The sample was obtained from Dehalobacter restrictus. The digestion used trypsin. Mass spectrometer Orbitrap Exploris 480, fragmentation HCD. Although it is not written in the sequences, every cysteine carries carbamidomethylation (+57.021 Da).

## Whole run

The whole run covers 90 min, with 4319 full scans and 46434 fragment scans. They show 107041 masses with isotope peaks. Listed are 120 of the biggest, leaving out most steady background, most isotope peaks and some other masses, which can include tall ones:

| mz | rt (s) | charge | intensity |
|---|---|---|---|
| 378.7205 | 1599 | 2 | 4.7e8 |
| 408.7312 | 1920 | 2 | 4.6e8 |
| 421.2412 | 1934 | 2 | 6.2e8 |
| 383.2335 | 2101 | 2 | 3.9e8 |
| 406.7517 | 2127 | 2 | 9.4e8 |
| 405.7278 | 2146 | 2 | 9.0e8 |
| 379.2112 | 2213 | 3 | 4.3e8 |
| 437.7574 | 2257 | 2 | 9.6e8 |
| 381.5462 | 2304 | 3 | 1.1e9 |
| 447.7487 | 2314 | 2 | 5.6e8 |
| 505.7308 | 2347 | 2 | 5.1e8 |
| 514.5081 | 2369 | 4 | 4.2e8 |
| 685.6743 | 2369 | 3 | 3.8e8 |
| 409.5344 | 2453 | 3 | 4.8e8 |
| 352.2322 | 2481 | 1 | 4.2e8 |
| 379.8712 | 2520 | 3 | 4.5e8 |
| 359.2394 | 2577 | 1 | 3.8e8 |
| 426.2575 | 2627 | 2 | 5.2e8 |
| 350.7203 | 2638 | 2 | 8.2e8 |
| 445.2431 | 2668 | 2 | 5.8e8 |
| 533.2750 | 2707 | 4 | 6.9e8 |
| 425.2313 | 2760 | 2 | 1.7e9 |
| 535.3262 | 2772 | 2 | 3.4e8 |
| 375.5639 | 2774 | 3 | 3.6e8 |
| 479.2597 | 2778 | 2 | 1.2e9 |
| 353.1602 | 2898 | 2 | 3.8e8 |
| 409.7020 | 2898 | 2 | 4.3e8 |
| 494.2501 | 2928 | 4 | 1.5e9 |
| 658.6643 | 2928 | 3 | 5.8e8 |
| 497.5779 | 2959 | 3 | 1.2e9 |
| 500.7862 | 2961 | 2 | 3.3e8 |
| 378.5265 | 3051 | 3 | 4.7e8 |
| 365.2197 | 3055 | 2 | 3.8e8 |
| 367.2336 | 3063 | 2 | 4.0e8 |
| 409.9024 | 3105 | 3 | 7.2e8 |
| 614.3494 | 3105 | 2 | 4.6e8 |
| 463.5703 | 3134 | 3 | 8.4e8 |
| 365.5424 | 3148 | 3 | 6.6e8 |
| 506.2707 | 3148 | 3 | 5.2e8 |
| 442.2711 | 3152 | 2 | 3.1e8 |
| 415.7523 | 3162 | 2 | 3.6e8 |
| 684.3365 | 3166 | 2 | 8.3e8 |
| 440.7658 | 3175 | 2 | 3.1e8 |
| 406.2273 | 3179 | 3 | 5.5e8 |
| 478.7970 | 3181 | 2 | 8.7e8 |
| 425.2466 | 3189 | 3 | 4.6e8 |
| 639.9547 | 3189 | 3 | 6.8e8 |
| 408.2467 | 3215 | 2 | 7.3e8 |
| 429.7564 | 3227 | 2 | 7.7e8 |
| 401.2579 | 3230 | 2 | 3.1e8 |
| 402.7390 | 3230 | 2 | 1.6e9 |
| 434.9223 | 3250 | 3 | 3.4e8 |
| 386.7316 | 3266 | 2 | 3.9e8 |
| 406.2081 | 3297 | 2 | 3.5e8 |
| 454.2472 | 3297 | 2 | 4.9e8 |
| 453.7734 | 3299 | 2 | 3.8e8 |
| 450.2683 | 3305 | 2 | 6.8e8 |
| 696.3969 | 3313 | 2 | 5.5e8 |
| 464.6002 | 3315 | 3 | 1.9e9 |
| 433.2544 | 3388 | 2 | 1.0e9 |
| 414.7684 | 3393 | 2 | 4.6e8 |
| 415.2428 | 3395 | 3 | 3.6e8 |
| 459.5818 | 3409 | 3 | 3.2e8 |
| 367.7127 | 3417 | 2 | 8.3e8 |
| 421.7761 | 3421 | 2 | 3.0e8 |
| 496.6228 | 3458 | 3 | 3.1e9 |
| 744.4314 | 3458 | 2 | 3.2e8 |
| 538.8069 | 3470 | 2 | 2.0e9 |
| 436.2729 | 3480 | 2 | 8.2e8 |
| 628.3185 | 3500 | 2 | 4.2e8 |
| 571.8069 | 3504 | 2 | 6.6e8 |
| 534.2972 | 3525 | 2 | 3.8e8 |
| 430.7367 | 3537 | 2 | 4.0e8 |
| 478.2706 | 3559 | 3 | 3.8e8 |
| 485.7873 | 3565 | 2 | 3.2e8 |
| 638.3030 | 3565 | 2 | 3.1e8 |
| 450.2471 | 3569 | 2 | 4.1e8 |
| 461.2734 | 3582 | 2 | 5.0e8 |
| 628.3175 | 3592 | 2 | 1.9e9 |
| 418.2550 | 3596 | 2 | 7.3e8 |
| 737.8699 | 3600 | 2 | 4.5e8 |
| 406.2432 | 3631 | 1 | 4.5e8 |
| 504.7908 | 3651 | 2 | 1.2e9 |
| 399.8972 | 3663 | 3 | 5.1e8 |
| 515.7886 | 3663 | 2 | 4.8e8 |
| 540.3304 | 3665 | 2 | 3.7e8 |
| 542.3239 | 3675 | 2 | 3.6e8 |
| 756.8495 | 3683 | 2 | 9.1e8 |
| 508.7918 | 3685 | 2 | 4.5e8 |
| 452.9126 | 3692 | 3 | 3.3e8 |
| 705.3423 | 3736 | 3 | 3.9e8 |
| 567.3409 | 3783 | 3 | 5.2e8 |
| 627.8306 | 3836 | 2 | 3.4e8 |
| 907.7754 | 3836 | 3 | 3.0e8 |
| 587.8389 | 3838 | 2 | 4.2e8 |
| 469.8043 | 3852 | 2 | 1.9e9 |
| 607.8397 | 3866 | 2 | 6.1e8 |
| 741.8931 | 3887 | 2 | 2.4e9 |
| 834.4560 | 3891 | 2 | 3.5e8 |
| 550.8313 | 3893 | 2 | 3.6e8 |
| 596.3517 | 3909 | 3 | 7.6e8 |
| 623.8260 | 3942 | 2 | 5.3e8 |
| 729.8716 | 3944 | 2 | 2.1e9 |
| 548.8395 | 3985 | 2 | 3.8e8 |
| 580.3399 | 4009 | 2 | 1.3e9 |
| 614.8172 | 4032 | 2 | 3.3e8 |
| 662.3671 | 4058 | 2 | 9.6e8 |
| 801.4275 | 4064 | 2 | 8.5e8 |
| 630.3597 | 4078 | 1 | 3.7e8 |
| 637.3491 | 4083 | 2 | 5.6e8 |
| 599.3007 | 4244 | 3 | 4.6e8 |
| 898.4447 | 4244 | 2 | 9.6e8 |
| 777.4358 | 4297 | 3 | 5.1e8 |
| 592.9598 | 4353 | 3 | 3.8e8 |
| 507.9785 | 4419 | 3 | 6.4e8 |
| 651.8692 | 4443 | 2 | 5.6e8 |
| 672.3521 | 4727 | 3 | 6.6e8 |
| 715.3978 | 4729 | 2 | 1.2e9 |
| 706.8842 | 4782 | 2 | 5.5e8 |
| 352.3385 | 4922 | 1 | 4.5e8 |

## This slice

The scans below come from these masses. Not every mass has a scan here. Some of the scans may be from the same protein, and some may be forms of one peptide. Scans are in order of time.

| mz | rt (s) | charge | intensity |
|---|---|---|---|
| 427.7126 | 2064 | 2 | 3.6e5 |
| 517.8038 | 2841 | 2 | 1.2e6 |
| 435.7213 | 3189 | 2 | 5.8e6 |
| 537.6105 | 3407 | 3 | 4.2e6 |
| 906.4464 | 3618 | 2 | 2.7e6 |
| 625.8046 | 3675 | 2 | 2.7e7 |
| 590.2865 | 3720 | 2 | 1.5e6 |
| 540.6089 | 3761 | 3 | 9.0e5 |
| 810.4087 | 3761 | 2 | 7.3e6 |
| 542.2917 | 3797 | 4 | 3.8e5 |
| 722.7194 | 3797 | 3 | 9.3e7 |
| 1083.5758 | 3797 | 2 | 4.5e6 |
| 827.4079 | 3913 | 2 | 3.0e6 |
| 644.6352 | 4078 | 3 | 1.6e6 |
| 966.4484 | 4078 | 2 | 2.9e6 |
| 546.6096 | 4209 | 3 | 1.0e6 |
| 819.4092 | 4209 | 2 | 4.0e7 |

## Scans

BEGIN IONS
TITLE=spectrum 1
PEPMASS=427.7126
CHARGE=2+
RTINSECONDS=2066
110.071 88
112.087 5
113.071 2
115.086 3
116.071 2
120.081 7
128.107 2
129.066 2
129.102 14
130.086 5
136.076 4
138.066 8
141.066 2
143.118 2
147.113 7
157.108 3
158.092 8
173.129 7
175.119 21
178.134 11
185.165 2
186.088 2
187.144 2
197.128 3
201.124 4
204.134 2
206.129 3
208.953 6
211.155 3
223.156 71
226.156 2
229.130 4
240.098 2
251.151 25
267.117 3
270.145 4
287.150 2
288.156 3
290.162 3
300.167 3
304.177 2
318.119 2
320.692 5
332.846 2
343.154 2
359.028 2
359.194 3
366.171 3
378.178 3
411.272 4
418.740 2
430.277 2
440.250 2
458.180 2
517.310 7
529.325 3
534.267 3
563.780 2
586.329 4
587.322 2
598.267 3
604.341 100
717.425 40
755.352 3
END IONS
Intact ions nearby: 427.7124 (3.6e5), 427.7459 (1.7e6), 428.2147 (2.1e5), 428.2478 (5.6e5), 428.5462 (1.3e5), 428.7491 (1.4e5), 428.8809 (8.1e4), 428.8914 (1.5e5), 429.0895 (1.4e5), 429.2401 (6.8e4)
Proposed peptides: no peptide assigned

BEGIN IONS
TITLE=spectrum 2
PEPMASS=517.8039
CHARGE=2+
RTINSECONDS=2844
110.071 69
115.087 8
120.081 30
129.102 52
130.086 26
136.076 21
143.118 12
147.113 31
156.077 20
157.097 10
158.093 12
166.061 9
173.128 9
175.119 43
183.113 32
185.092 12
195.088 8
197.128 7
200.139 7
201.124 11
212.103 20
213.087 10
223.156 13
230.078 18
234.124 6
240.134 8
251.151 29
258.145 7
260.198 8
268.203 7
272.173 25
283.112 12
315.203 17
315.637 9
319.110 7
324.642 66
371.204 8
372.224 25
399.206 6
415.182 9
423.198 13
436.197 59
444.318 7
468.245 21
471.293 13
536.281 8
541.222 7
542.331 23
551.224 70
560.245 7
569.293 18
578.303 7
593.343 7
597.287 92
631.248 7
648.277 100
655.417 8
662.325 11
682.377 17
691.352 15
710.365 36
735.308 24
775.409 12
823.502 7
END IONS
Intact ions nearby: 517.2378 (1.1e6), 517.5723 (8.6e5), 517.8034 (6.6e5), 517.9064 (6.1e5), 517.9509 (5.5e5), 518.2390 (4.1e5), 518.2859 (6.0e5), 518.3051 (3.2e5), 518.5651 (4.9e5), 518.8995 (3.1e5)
Proposed peptides:
1. PNLHEALLK [70%]
Ion assignments: 110.071 = imm(H), 129.102 = y1-H2O, 147.113 = y1, 130.086 = y1-NH3, 212.103 = b2, 775.409 = b7, 662.325 = b6, 260.198 = y2, 823.502 = y7, 444.318 = y4

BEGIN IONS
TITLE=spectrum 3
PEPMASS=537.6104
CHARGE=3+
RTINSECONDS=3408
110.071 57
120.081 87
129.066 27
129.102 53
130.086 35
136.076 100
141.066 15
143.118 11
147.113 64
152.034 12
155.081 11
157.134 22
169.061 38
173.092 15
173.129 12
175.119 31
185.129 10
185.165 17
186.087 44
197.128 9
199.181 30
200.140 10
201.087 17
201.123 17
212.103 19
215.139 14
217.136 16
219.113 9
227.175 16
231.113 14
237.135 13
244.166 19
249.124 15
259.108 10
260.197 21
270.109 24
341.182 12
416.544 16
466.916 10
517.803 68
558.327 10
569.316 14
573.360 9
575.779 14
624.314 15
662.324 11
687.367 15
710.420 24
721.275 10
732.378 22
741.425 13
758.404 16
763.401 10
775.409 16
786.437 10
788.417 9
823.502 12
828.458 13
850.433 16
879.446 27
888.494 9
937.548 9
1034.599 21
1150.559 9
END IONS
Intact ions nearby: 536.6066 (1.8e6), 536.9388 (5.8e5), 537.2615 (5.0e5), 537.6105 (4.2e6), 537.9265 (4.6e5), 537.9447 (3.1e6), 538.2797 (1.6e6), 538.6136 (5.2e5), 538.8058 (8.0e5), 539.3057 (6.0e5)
Proposed peptides:
1. GQEFDPNLHEALLK [99%]
Ion assignments: 120.081 = imm(F), 517.803 = y9^2, 147.113 = y1, 110.071 = imm(H), 129.102 = y1-H2O, 186.087 = b2, 169.061 = b2-NH3, 130.086 = y1-NH3, 710.420 = y6, 260.197 = y2, 1034.599 = y9, 823.502 = y7, 662.324 = internal-PNLHEA, 573.360 = y5, 937.548 = y8

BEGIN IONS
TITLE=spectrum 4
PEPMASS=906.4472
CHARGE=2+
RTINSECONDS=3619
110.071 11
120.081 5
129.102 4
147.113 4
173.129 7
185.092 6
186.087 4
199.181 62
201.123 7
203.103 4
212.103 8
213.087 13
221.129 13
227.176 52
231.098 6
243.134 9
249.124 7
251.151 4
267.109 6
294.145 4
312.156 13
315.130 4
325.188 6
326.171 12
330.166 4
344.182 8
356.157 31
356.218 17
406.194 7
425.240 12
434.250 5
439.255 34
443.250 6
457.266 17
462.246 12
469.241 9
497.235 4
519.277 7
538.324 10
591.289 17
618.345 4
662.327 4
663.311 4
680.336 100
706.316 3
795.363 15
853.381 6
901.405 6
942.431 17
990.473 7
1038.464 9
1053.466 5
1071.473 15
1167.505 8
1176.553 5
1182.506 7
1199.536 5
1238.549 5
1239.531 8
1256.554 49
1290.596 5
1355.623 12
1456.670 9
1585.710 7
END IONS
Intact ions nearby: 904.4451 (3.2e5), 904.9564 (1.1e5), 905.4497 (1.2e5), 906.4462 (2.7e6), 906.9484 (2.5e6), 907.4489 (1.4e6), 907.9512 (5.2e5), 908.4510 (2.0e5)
Proposed peptides:
1. IIETVGQEFDPNLHEA [99%]
Ion assignments: 680.336 = y6, 199.181 = a2, 227.176 = b2, 1256.554 = y11, 439.255 = b4-H2O, 356.157 = y3, 356.218 = b3, 457.266 = b4, 591.289 = internal-PNLHE, 942.431 = y8, 1071.473 = y9, 795.363 = y7, 213.087 = internal-DP, 312.156 = internal-ETV-H2O, 1355.623 = y12, 462.246 = internal-PNLH, 326.171 = internal-IET-H2O, 110.071 = imm(H), 538.324 = b5-H2O, 243.134 = internal-IE, 1456.670 = y13, 469.241 = y4, 344.182 = internal-IET, 212.103 = internal-PN, 1239.531 = y11-NH3, 173.129 = internal-TV-CO, 1585.710 = y14, 1182.506 = y10-NH3, 201.123 = internal-TV, 267.109 = internal-HE, 443.250 = internal-IETV, 231.098 = internal-ET, 185.092 = internal-DP-CO, 325.188 = internal-PNL, 1053.466 = y9-H2O, 1238.549 = y11-H2O, 1199.536 = y10, 120.081 = imm(F), 662.327 = y6-H2O, 203.103 = internal-ET-CO, 315.130 = internal-GQE, 663.311 = y6-NH3, 330.166 = internal-ETV, 251.151 = internal-LH, 186.087 = internal-GQ

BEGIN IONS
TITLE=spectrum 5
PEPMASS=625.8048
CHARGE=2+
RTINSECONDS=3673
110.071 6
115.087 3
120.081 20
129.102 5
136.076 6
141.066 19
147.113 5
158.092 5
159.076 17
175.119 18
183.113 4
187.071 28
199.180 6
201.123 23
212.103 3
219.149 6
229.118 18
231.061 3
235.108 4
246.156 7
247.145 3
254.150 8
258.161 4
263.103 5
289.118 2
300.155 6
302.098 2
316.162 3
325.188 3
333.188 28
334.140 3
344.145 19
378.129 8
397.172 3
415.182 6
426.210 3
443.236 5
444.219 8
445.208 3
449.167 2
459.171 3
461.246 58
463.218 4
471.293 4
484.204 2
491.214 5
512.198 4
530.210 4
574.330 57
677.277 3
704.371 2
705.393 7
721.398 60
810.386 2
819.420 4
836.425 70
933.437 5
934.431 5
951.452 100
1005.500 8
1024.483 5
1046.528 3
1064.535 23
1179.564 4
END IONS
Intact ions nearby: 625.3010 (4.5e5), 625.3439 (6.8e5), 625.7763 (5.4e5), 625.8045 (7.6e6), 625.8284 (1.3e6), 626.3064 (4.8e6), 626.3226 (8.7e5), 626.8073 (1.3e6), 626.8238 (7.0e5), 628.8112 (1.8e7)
Proposed peptides:
1. ADLDDFIQSAR [99%]
Ion assignments: 951.452 = y8, 836.425 = y7, 721.398 = y6, 461.246 = y4, 574.330 = y5, 187.071 = b2, 333.188 = y3, 1064.535 = y9, 201.123 = internal-DL-CO, 120.081 = imm(F), 344.145 = internal-DLD, 229.118 = internal-DL, 175.119 = y1, 159.076 = a2, 444.219 = y4-NH3, 378.129 = internal-DDF, 246.156 = y2, 300.155 = b3, 415.182 = b4, 443.236 = y4-H2O, 934.431 = y8-NH3, 263.103 = internal-DF, 158.092 = y1-NH3, 933.437 = y8-H2O, 491.214 = internal-LDDF, 1179.564 = y10, 512.198 = b5-H2O, 530.210 = b5, 235.108 = internal-DF-CO, 316.162 = y3-NH3, 397.172 = b4-H2O, 231.061 = internal-DD, 677.277 = b6, 459.171 = internal-DLDD, 1046.528 = y9-H2O, 704.371 = y6-NH3

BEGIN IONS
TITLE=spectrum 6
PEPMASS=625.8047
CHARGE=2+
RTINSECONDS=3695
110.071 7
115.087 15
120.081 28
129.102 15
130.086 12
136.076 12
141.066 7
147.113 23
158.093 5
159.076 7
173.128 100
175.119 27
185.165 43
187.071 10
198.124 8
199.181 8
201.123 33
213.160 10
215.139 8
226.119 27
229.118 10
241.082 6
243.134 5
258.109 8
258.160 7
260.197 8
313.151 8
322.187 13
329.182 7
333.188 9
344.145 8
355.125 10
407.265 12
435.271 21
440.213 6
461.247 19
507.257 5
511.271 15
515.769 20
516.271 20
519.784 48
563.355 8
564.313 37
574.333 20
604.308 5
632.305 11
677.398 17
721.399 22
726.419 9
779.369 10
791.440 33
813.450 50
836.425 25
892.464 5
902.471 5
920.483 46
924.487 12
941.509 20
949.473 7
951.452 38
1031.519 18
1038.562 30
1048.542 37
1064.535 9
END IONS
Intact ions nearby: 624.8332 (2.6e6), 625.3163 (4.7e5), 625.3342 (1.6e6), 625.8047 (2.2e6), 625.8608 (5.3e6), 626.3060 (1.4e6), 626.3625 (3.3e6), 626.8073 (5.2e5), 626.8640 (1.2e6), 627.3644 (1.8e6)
The same precursor as scan 5 and at about the same time. Recurring here: scan 5's y1, y3, y4, y5, y6, y7, y8 and y9.
Proposed peptides:
1. ADLDDFIQSAR [99%]
Ion assignments: 951.452 = y8, 120.081 = imm(F), 175.119 = y1, 836.425 = y7, 721.399 = y6, 574.333 = y5, 461.247 = y4, 187.071 = b2, 333.188 = y3, 1064.535 = y9, 159.076 = a2, 158.093 = y1-NH3
Likely also present: VLPQSYGVFIK, charge 2, m/z 625.86; its peaks: 147.113 = y1, 213.160 = b2, 260.197 = y2, 407.265 = y3, 563.355 = y5, 726.419 = y6, 813.450 = y7, 941.509 = y8, 1038.562 = y9

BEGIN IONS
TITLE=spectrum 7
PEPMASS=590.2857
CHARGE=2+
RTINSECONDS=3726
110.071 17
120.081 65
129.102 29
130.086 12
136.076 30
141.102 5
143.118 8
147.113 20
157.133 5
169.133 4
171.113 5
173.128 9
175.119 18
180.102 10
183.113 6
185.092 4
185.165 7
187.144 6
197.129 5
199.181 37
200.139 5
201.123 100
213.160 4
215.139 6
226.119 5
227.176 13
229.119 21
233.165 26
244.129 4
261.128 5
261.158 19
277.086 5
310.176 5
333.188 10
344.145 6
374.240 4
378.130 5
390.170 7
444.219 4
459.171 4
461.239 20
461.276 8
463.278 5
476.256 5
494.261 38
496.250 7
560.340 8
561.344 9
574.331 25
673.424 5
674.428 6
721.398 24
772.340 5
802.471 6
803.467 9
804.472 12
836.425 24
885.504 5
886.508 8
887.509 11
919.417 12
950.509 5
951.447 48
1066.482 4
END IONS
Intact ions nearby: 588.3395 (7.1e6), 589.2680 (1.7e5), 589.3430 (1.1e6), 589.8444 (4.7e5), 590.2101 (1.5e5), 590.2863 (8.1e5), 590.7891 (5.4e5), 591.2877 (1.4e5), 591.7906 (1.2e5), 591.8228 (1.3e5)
Against scan 6, this peptide measures about 71.04 Da lighter. Shared peaks include scan 6's y1, y3, y5, y6, y7 and y8.
Proposed peptides:
1. DLDDFIQSAR [99%]
Ion assignments: 201.123 = a2, 120.081 = imm(F), 951.447 = y8, 233.165 = internal-FI-CO, 574.331 = y5, 836.425 = y7, 721.398 = y6, 229.119 = b2, 261.158 = internal-FI, 175.119 = y1, 333.188 = y3, 344.145 = b3, 378.130 = internal-DDF, 459.171 = b4, 444.219 = y4-NH3

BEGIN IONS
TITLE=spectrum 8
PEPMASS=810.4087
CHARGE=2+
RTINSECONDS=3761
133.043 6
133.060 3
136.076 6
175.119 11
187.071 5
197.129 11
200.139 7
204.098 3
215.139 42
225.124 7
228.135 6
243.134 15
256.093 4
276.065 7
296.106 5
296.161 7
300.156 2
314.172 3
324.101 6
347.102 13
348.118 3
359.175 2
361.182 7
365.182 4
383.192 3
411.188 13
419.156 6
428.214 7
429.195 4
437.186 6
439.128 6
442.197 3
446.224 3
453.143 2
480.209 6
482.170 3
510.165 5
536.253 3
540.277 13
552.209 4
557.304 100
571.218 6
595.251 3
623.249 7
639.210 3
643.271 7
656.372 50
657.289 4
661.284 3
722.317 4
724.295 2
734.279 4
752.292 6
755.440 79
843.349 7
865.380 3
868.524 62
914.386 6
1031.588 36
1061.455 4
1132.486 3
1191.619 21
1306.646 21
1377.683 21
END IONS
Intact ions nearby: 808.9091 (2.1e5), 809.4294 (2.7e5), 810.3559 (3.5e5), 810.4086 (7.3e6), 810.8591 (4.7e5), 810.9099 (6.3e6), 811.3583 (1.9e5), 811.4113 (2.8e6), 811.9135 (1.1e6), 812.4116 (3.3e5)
Proposed peptides:
1. EIAN(deam)CYIVVPVGER [99%]
Ion assignments: 557.304 = y5, 755.440 = y7, 868.524 = y8, 656.372 = y6, 215.139 = a2, 1031.588 = y9, 1306.646 = y11, 1377.683 = y12, 1191.619 = y10, 243.134 = b2, 347.102 = internal-AN(deam)C, 411.188 = b4-H2O, 540.277 = y5-NH3, 197.129 = internal-VP, 175.119 = y1, 276.065 = internal-N(deam)C, 225.124 = b2-H2O, 296.161 = b3-H2O, 361.182 = y3, 439.128 = internal-N(deam)CY, 752.292 = b6, 571.218 = b5-H2O, 324.101 = internal-CY, 133.043 = imm(C(cam)), 136.076 = imm(Y), 437.186 = internal-CYI, 187.071 = internal-AN(deam), 510.165 = internal-AN(deam)CY, 296.106 = internal-CY-CO, 734.279 = b6-H2O, 552.209 = internal-N(deam)CYI, 429.195 = b4, 383.192 = internal-PVGE, 865.380 = b7, 314.172 = b3, 536.253 = internal-CYIV, 724.295 = a6, 300.156 = internal-IAN(deam)

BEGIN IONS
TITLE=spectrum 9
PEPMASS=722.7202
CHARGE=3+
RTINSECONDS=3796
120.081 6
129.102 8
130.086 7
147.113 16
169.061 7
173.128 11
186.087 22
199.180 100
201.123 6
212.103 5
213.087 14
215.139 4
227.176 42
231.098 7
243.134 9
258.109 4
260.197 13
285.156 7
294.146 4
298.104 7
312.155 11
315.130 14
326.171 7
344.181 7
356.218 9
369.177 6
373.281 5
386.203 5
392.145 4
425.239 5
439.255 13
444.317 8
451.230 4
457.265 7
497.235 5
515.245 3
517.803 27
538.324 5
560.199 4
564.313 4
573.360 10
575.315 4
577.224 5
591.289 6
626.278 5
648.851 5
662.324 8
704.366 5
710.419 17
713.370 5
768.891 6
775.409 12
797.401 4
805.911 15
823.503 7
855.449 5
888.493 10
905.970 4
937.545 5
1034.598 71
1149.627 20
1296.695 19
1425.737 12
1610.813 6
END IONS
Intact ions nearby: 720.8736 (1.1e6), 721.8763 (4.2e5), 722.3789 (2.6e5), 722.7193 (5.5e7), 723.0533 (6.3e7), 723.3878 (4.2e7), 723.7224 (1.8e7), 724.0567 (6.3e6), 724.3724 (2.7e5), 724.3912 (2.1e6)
Against scan 4, this peptide measures about 354.26 Da heavier. The peaks in common include scan 4's b2, b3 and b4. Shifted by that mass: that scan's y3 to 710.419 (y6 here), y4 to 823.503 (y7 here), y6 to 1034.598 (y9 here), y7 to 1149.627 (y10 here), y8 to 1296.695 (y11 here).
Proposed peptides:
1. IIETVGQEFDPNLHEALLK [99%]
Ion assignments: 199.180 = a2, 1034.598 = y9, 227.176 = b2, 517.803 = y9^2, 186.087 = internal-GQ, 1149.627 = y10, 1296.695 = y11, 710.419 = y6, 147.113 = y1, 805.911 = y14^2, 213.087 = internal-DP, 315.130 = internal-GQE, 260.197 = y2, 439.255 = b4-H2O, 1425.737 = y12, 173.128 = internal-TV-CO, 573.360 = y5, 356.218 = b3, 243.134 = internal-IE, 444.317 = y4, 662.324 = internal-PNLHEA, 129.102 = y1-H2O, 231.098 = internal-ET, 326.171 = internal-IET-H2O, 130.086 = y1-NH3, 823.503 = y7, 285.156 = internal-VGQ, 457.265 = b4, 344.181 = internal-IET, 120.081 = imm(F), 1610.813 = y14, 201.123 = internal-TV, 768.891 = y13-NH3^2, 591.289 = internal-PNLHE, 373.281 = y3, 648.851 = y11^2, 386.203 = internal-TVGQ, 538.324 = b5-H2O, 937.545 = y8, 212.103 = internal-PN, 855.449 = y15^2, 704.366 = y12-H2O^2, 713.370 = y12^2, 258.109 = internal-QE, 575.315 = y10^2, 215.139 = internal-IE-CO, 451.230 = internal-LHEA, 797.401 = b14^2, 905.970 = y16^2, 392.145 = internal-EFD

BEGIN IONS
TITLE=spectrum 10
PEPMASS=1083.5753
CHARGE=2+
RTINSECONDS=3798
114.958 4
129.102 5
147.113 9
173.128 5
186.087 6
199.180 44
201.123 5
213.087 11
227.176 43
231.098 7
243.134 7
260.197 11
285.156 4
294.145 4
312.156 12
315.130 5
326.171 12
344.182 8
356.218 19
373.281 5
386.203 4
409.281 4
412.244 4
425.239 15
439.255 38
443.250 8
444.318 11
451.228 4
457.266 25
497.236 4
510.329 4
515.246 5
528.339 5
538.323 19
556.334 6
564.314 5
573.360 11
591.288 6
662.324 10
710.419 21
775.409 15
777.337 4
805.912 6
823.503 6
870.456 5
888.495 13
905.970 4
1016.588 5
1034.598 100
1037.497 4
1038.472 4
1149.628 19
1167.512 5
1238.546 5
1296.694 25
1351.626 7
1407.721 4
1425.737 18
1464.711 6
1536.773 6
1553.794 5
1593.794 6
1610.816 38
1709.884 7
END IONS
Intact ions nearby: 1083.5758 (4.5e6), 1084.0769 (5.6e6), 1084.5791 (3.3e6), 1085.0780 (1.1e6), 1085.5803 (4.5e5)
The same neutral mass as scan 9, at another charge and at about the same time. The peaks in common include scan 9's y7, y9, y10, y11, y12, y14, y14^2 and y16^2.
Proposed peptides:
1. IIETVGQEFDPNLHEALLK [99%]
Ion assignments: 1034.598 = y9, 199.180 = a2, 227.176 = b2, 439.255 = b4-H2O, 1610.816 = y14, 457.266 = b4, 1296.694 = y11, 710.419 = y6, 356.218 = b3, 1149.628 = y10, 538.323 = b5-H2O, 1425.737 = y12, 326.171 = internal-IET-H2O, 573.360 = y5, 444.318 = y4, 213.087 = internal-DP, 260.197 = y2, 662.324 = internal-PNLHEA, 147.113 = y1, 344.182 = internal-IET, 443.250 = internal-IETV, 243.134 = internal-IE, 231.098 = internal-ET, 1709.884 = y15, 1593.794 = b14, 805.912 = y14^2, 556.334 = b5, 1536.773 = y13-NH3, 186.087 = internal-GQ, 591.288 = internal-PNLHE, 823.503 = y7, 373.281 = y3, 315.130 = internal-GQE, 201.123 = internal-TV, 870.456 = b8, 1553.794 = y13, 528.339 = a5, 1016.588 = y9-H2O, 129.102 = y1-H2O, 173.128 = internal-TV-CO, 905.970 = y16^2, 1407.721 = y12-H2O, 285.156 = internal-VGQ, 386.203 = internal-TVGQ, 451.228 = internal-LHEA

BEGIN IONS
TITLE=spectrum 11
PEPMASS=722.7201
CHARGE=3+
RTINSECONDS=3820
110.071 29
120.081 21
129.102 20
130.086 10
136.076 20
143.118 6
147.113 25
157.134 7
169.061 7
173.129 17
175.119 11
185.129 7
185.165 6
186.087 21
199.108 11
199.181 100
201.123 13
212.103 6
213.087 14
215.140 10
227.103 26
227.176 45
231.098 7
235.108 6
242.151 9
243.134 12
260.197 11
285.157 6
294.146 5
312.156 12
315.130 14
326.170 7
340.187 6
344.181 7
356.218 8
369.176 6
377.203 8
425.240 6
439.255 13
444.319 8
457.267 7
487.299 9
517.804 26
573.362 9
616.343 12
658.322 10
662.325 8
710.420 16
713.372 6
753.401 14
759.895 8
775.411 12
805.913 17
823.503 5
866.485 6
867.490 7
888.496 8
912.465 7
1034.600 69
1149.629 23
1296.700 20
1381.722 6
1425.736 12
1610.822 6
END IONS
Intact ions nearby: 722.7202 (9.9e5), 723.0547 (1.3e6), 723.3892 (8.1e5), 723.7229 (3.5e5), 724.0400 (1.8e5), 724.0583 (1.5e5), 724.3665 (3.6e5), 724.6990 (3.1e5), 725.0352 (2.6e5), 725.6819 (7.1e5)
Same precursor as scan 9 and at about the same time. The peaks in common include scan 9's y9, y9^2, y10, y11, y12, y12^2, y14 and y14^2.
Proposed peptides:
1. IIETVGQEFDPNLHEALLK [99%]
Ion assignments: 199.181 = a2, 1034.600 = y9, 227.176 = b2, 110.071 = imm(H), 517.804 = y9^2, 147.113 = y1, 1149.629 = y10, 120.081 = imm(F), 186.087 = internal-GQ, 1296.700 = y11, 129.102 = y1-H2O, 173.129 = internal-TV-CO, 805.913 = y14^2, 710.420 = y6, 213.087 = internal-DP, 315.130 = internal-GQE, 201.123 = internal-TV, 439.255 = b4-H2O, 1425.736 = y12, 243.134 = internal-IE, 260.197 = y2, 130.086 = y1-NH3, 215.140 = internal-IE-CO, 573.362 = y5, 662.325 = internal-PNLHEA, 356.218 = b3, 444.319 = y4, 231.098 = internal-ET, 157.134 = internal-AL-CO, 457.267 = b4, 185.129 = internal-AL, 326.170 = internal-IET-H2O, 344.181 = internal-IET, 1610.822 = y14, 212.103 = internal-PN, 713.372 = y12^2, 285.157 = internal-VGQ, 823.503 = y7

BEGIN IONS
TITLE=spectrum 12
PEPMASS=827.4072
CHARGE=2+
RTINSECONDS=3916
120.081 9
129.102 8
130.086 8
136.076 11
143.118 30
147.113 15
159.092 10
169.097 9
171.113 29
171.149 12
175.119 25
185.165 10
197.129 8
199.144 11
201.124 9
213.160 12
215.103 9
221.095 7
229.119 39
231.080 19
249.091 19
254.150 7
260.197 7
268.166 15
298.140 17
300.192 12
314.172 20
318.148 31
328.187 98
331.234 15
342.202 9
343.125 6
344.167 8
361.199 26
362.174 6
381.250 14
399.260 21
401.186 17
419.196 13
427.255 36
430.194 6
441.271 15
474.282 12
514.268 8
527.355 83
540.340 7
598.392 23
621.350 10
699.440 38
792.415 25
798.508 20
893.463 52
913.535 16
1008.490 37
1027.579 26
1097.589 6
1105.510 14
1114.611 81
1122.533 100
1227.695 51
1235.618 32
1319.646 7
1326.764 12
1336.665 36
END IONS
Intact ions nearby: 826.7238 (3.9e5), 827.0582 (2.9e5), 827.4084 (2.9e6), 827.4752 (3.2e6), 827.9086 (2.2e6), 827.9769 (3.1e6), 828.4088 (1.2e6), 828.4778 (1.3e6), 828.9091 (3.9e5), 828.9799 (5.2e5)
Proposed peptides:
1. GIM(ox)TLNDTGNFIWR [99%]
Ion assignments: 1122.533 = y9, 893.463 = y7, 1008.490 = y8, 1336.665 = y11, 1235.618 = y10, 318.148 = b3, 143.118 = a2, 171.113 = b2, 361.199 = y2, 175.119 = y1, 792.415 = y6, 401.186 = b4-H2O, 1105.510 = y9-NH3, 419.196 = b4, 474.282 = y3, 621.350 = y4, 159.092 = imm(W), 120.081 = imm(F), 514.268 = b5-H2O, 1319.646 = y11-NH3, 254.150 = b3-CH4SO, 362.174 = internal-IM(ox)T
Likely also present: LDVVLSNDVTAPVAIK, charge 2, m/z 827.47; its peaks: 147.113 = y1, 229.119 = b2, 260.197 = y2, 328.187 = b3, 331.234 = y3, 427.255 = b4, 527.355 = y5, 540.340 = b5, 598.392 = y6, 699.440 = y7, 798.508 = y8, 913.535 = y9, 1027.579 = y10, 1114.611 = y11, 1227.695 = y12, 1326.764 = y13

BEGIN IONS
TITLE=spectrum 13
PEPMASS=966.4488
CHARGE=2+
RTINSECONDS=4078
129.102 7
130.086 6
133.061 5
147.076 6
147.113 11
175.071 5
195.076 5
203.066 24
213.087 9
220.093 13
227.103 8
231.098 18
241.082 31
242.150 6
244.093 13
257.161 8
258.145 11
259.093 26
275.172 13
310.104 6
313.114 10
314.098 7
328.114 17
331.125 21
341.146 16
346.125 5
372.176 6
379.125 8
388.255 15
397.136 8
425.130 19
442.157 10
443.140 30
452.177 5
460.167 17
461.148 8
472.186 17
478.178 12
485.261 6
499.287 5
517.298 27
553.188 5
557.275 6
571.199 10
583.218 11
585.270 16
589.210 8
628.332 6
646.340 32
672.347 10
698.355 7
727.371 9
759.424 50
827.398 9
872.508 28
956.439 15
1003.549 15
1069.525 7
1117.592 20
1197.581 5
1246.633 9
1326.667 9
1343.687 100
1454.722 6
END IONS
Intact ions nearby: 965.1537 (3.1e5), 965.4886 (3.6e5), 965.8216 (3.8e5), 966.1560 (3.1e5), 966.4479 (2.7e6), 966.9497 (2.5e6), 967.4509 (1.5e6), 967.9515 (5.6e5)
Proposed peptides:
1. EESDQPENMILEELQK [99%]
Ion assignments: 1343.687 = y11, 759.424 = y6, 646.340 = y5, 241.082 = b2-H2O, 443.140 = b4-H2O, 872.508 = y7, 517.298 = y4, 259.093 = b2, 203.066 = internal-SD, 331.125 = internal-SDQ, 1117.592 = y9, 231.098 = a2, 328.114 = b3-H2O, 460.167 = internal-ESDQ, 472.186 = internal-PENM, 585.270 = internal-PENMI, 341.146 = internal-DQP, 1003.549 = y8, 388.255 = y3, 244.093 = internal-DQ, 275.172 = y2, 258.145 = y2-NH3, 147.113 = y1, 571.199 = b5-H2O, 313.114 = internal-SDQ-H2O, 672.347 = y11^2, 1246.633 = y10, 727.371 = y12-H2O^2, 1326.667 = y11-NH3, 461.148 = b4, 589.210 = b5, 227.103 = internal-PE, 257.161 = y2-H2O, 129.102 = y1-H2O, 698.355 = internal-PENMIL, 372.176 = internal-LEE, 130.086 = y1-NH3, 485.261 = internal-ILEE, 242.150 = internal-LQ, 1454.722 = y12-NH3, 628.332 = y5-H2O, 499.287 = y4-H2O, 175.071 = internal-SD-CO, 346.125 = b3

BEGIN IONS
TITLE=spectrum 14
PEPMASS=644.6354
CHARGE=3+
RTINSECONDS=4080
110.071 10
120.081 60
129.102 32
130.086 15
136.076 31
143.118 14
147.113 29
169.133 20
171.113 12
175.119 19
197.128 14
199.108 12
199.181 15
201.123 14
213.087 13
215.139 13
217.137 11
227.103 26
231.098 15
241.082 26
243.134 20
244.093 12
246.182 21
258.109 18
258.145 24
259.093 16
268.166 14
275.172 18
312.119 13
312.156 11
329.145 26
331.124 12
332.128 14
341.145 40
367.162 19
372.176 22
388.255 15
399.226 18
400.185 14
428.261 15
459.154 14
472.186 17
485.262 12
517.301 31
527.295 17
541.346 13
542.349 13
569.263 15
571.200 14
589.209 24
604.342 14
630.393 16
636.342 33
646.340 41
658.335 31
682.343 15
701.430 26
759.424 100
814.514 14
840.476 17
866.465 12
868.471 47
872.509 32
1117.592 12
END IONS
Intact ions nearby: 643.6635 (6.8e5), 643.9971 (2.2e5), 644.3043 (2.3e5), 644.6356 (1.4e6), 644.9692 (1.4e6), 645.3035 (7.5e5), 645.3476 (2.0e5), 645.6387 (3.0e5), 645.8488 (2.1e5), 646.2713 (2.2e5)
Same neutral mass as scan 13, in a different charge state and at about the same time. Recurring here: that scan's y1, y2, y3, y4, y5, y6, y7 and y9.
Proposed peptides:
1. EESDQPENMILEELQK [99%]
Ion assignments: 759.424 = y6, 646.340 = y5, 341.145 = internal-DQP, 872.509 = y7, 129.102 = y1-H2O, 517.301 = y4, 147.113 = y1, 241.082 = b2-H2O, 258.145 = y2-NH3, 589.209 = b5, 372.176 = internal-LEE, 275.172 = y2, 472.186 = internal-PENM, 259.093 = b2, 130.086 = y1-NH3, 388.255 = y3, 231.098 = a2, 571.200 = b5-H2O, 1117.592 = y9, 331.124 = internal-SDQ, 485.262 = internal-ILEE
Likely also present: QEAM(ox)LAILTGAR, charge 2, m/z 645.35; its peaks: 175.119 = y1, 258.109 = b2, 329.145 = b3, 630.393 = y6, 701.430 = y7, 814.514 = y8

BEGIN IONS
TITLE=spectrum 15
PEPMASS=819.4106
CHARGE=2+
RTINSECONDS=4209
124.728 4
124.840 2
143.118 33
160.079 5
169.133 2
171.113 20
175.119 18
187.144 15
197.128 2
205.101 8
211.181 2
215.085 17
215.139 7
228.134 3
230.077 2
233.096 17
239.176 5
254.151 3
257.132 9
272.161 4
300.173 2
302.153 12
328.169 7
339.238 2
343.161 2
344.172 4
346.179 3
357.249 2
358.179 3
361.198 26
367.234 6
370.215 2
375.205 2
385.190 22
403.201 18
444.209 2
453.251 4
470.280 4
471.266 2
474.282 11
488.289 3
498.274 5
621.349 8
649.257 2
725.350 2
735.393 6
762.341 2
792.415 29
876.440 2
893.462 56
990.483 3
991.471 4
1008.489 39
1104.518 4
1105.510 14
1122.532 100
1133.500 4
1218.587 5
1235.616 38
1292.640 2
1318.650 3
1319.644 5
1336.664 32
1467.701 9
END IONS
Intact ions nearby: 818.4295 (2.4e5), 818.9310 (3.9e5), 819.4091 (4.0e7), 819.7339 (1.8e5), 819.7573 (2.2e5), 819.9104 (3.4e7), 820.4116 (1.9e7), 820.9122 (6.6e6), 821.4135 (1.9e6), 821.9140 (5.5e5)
Relative to scan 12, this peptide measures about 15.99 Da lighter. The peaks in common include that scan's y3, y4, y6, y7, y8, y9, y10 and y11. Moved by the same mass: scan 12's b3 to 302.153, b4 to 403.201.
Proposed peptides:
1. GIMTLNDTGNFIWR [99%]
Ion assignments: 1122.532 = y9, 893.462 = y7, 1008.489 = y8, 1235.616 = y10, 143.118 = a2, 1336.664 = y11, 792.415 = y6, 361.198 = y2, 385.190 = b4-H2O, 171.113 = b2, 403.201 = b4, 175.119 = y1, 215.085 = internal-MT-H2O, 233.096 = internal-MT, 187.144 = internal-TL-CO, 1105.510 = y9-NH3, 302.153 = b3, 474.282 = y3, 1467.701 = y12, 621.349 = y4, 205.101 = internal-MT-CO, 215.139 = internal-TL, 328.169 = internal-IMT-H2O, 735.393 = y5, 498.274 = b5-H2O, 1218.587 = y10-NH3, 1319.644 = y11-NH3, 1104.518 = y9-H2O, 991.471 = y8-NH3, 344.172 = y2-NH3, 228.134 = internal-LN, 346.179 = internal-IMT, 1318.650 = y11-H2O, 990.483 = y8-H2O, 197.128 = internal-TL-H2O, 876.440 = y7-NH3, 375.205 = a4, 300.173 = internal-IW, 230.077 = internal-ND, 444.209 = internal-TLND, 725.350 = y12-H2O^2, 343.161 = internal-LND

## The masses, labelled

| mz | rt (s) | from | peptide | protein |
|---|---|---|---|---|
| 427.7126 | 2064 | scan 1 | unlabelled | - |
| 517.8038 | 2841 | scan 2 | PNLHEALLK (uncertain) | grpE, if the peptide is right |
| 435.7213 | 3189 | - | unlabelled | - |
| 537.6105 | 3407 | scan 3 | GQEFDPNLHEALLK | grpE |
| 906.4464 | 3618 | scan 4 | IIETVGQEFDPNLHEA | grpE |
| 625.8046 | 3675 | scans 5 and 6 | ADLDDFIQSAR | PqqD family peptide modification chaperone (A0A857DJR0) |
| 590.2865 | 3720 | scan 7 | DLDDFIQSAR | PqqD family peptide modification chaperone (A0A857DJR0) |
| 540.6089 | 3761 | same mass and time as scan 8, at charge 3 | EIAN(deam)CYIVVPVGER | PqqD family peptide modification chaperone (A0A857DJR0) |
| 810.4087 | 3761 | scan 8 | EIAN(deam)CYIVVPVGER | PqqD family peptide modification chaperone (A0A857DJR0) |
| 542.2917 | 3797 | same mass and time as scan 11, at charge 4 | IIETVGQEFDPNLHEALLK | grpE |
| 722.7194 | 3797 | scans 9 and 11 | IIETVGQEFDPNLHEALLK | grpE |
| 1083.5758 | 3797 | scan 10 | IIETVGQEFDPNLHEALLK | grpE |
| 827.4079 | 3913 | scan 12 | GIM(ox)TLNDTGNFIWR | PqqD family peptide modification chaperone (A0A857DJR0) |
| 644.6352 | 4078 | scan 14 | EESDQPENMILEELQK | grpE |
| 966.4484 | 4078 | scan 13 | EESDQPENMILEELQK | grpE |
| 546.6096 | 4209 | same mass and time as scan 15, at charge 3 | GIMTLNDTGNFIWR | PqqD family peptide modification chaperone (A0A857DJR0) |
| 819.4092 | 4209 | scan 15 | GIMTLNDTGNFIWR | PqqD family peptide modification chaperone (A0A857DJR0) |

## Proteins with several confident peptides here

- Scans 3, 4, 9, 10, 11, 13 and 14: 4 peptides of Protein GrpE (grpE, A0A857DHN0). These scans cover residues 139-173 of its 191 residues. Scan 2 may belong here too.
- Scans 5, 6, 7, 8, 12 and 15: 4 peptides of PqqD family peptide modification chaperone (GQ588_10045, A0A857DJR0). These scans cover residues 11-24, 30-43 and 71-81 of its 88 residues.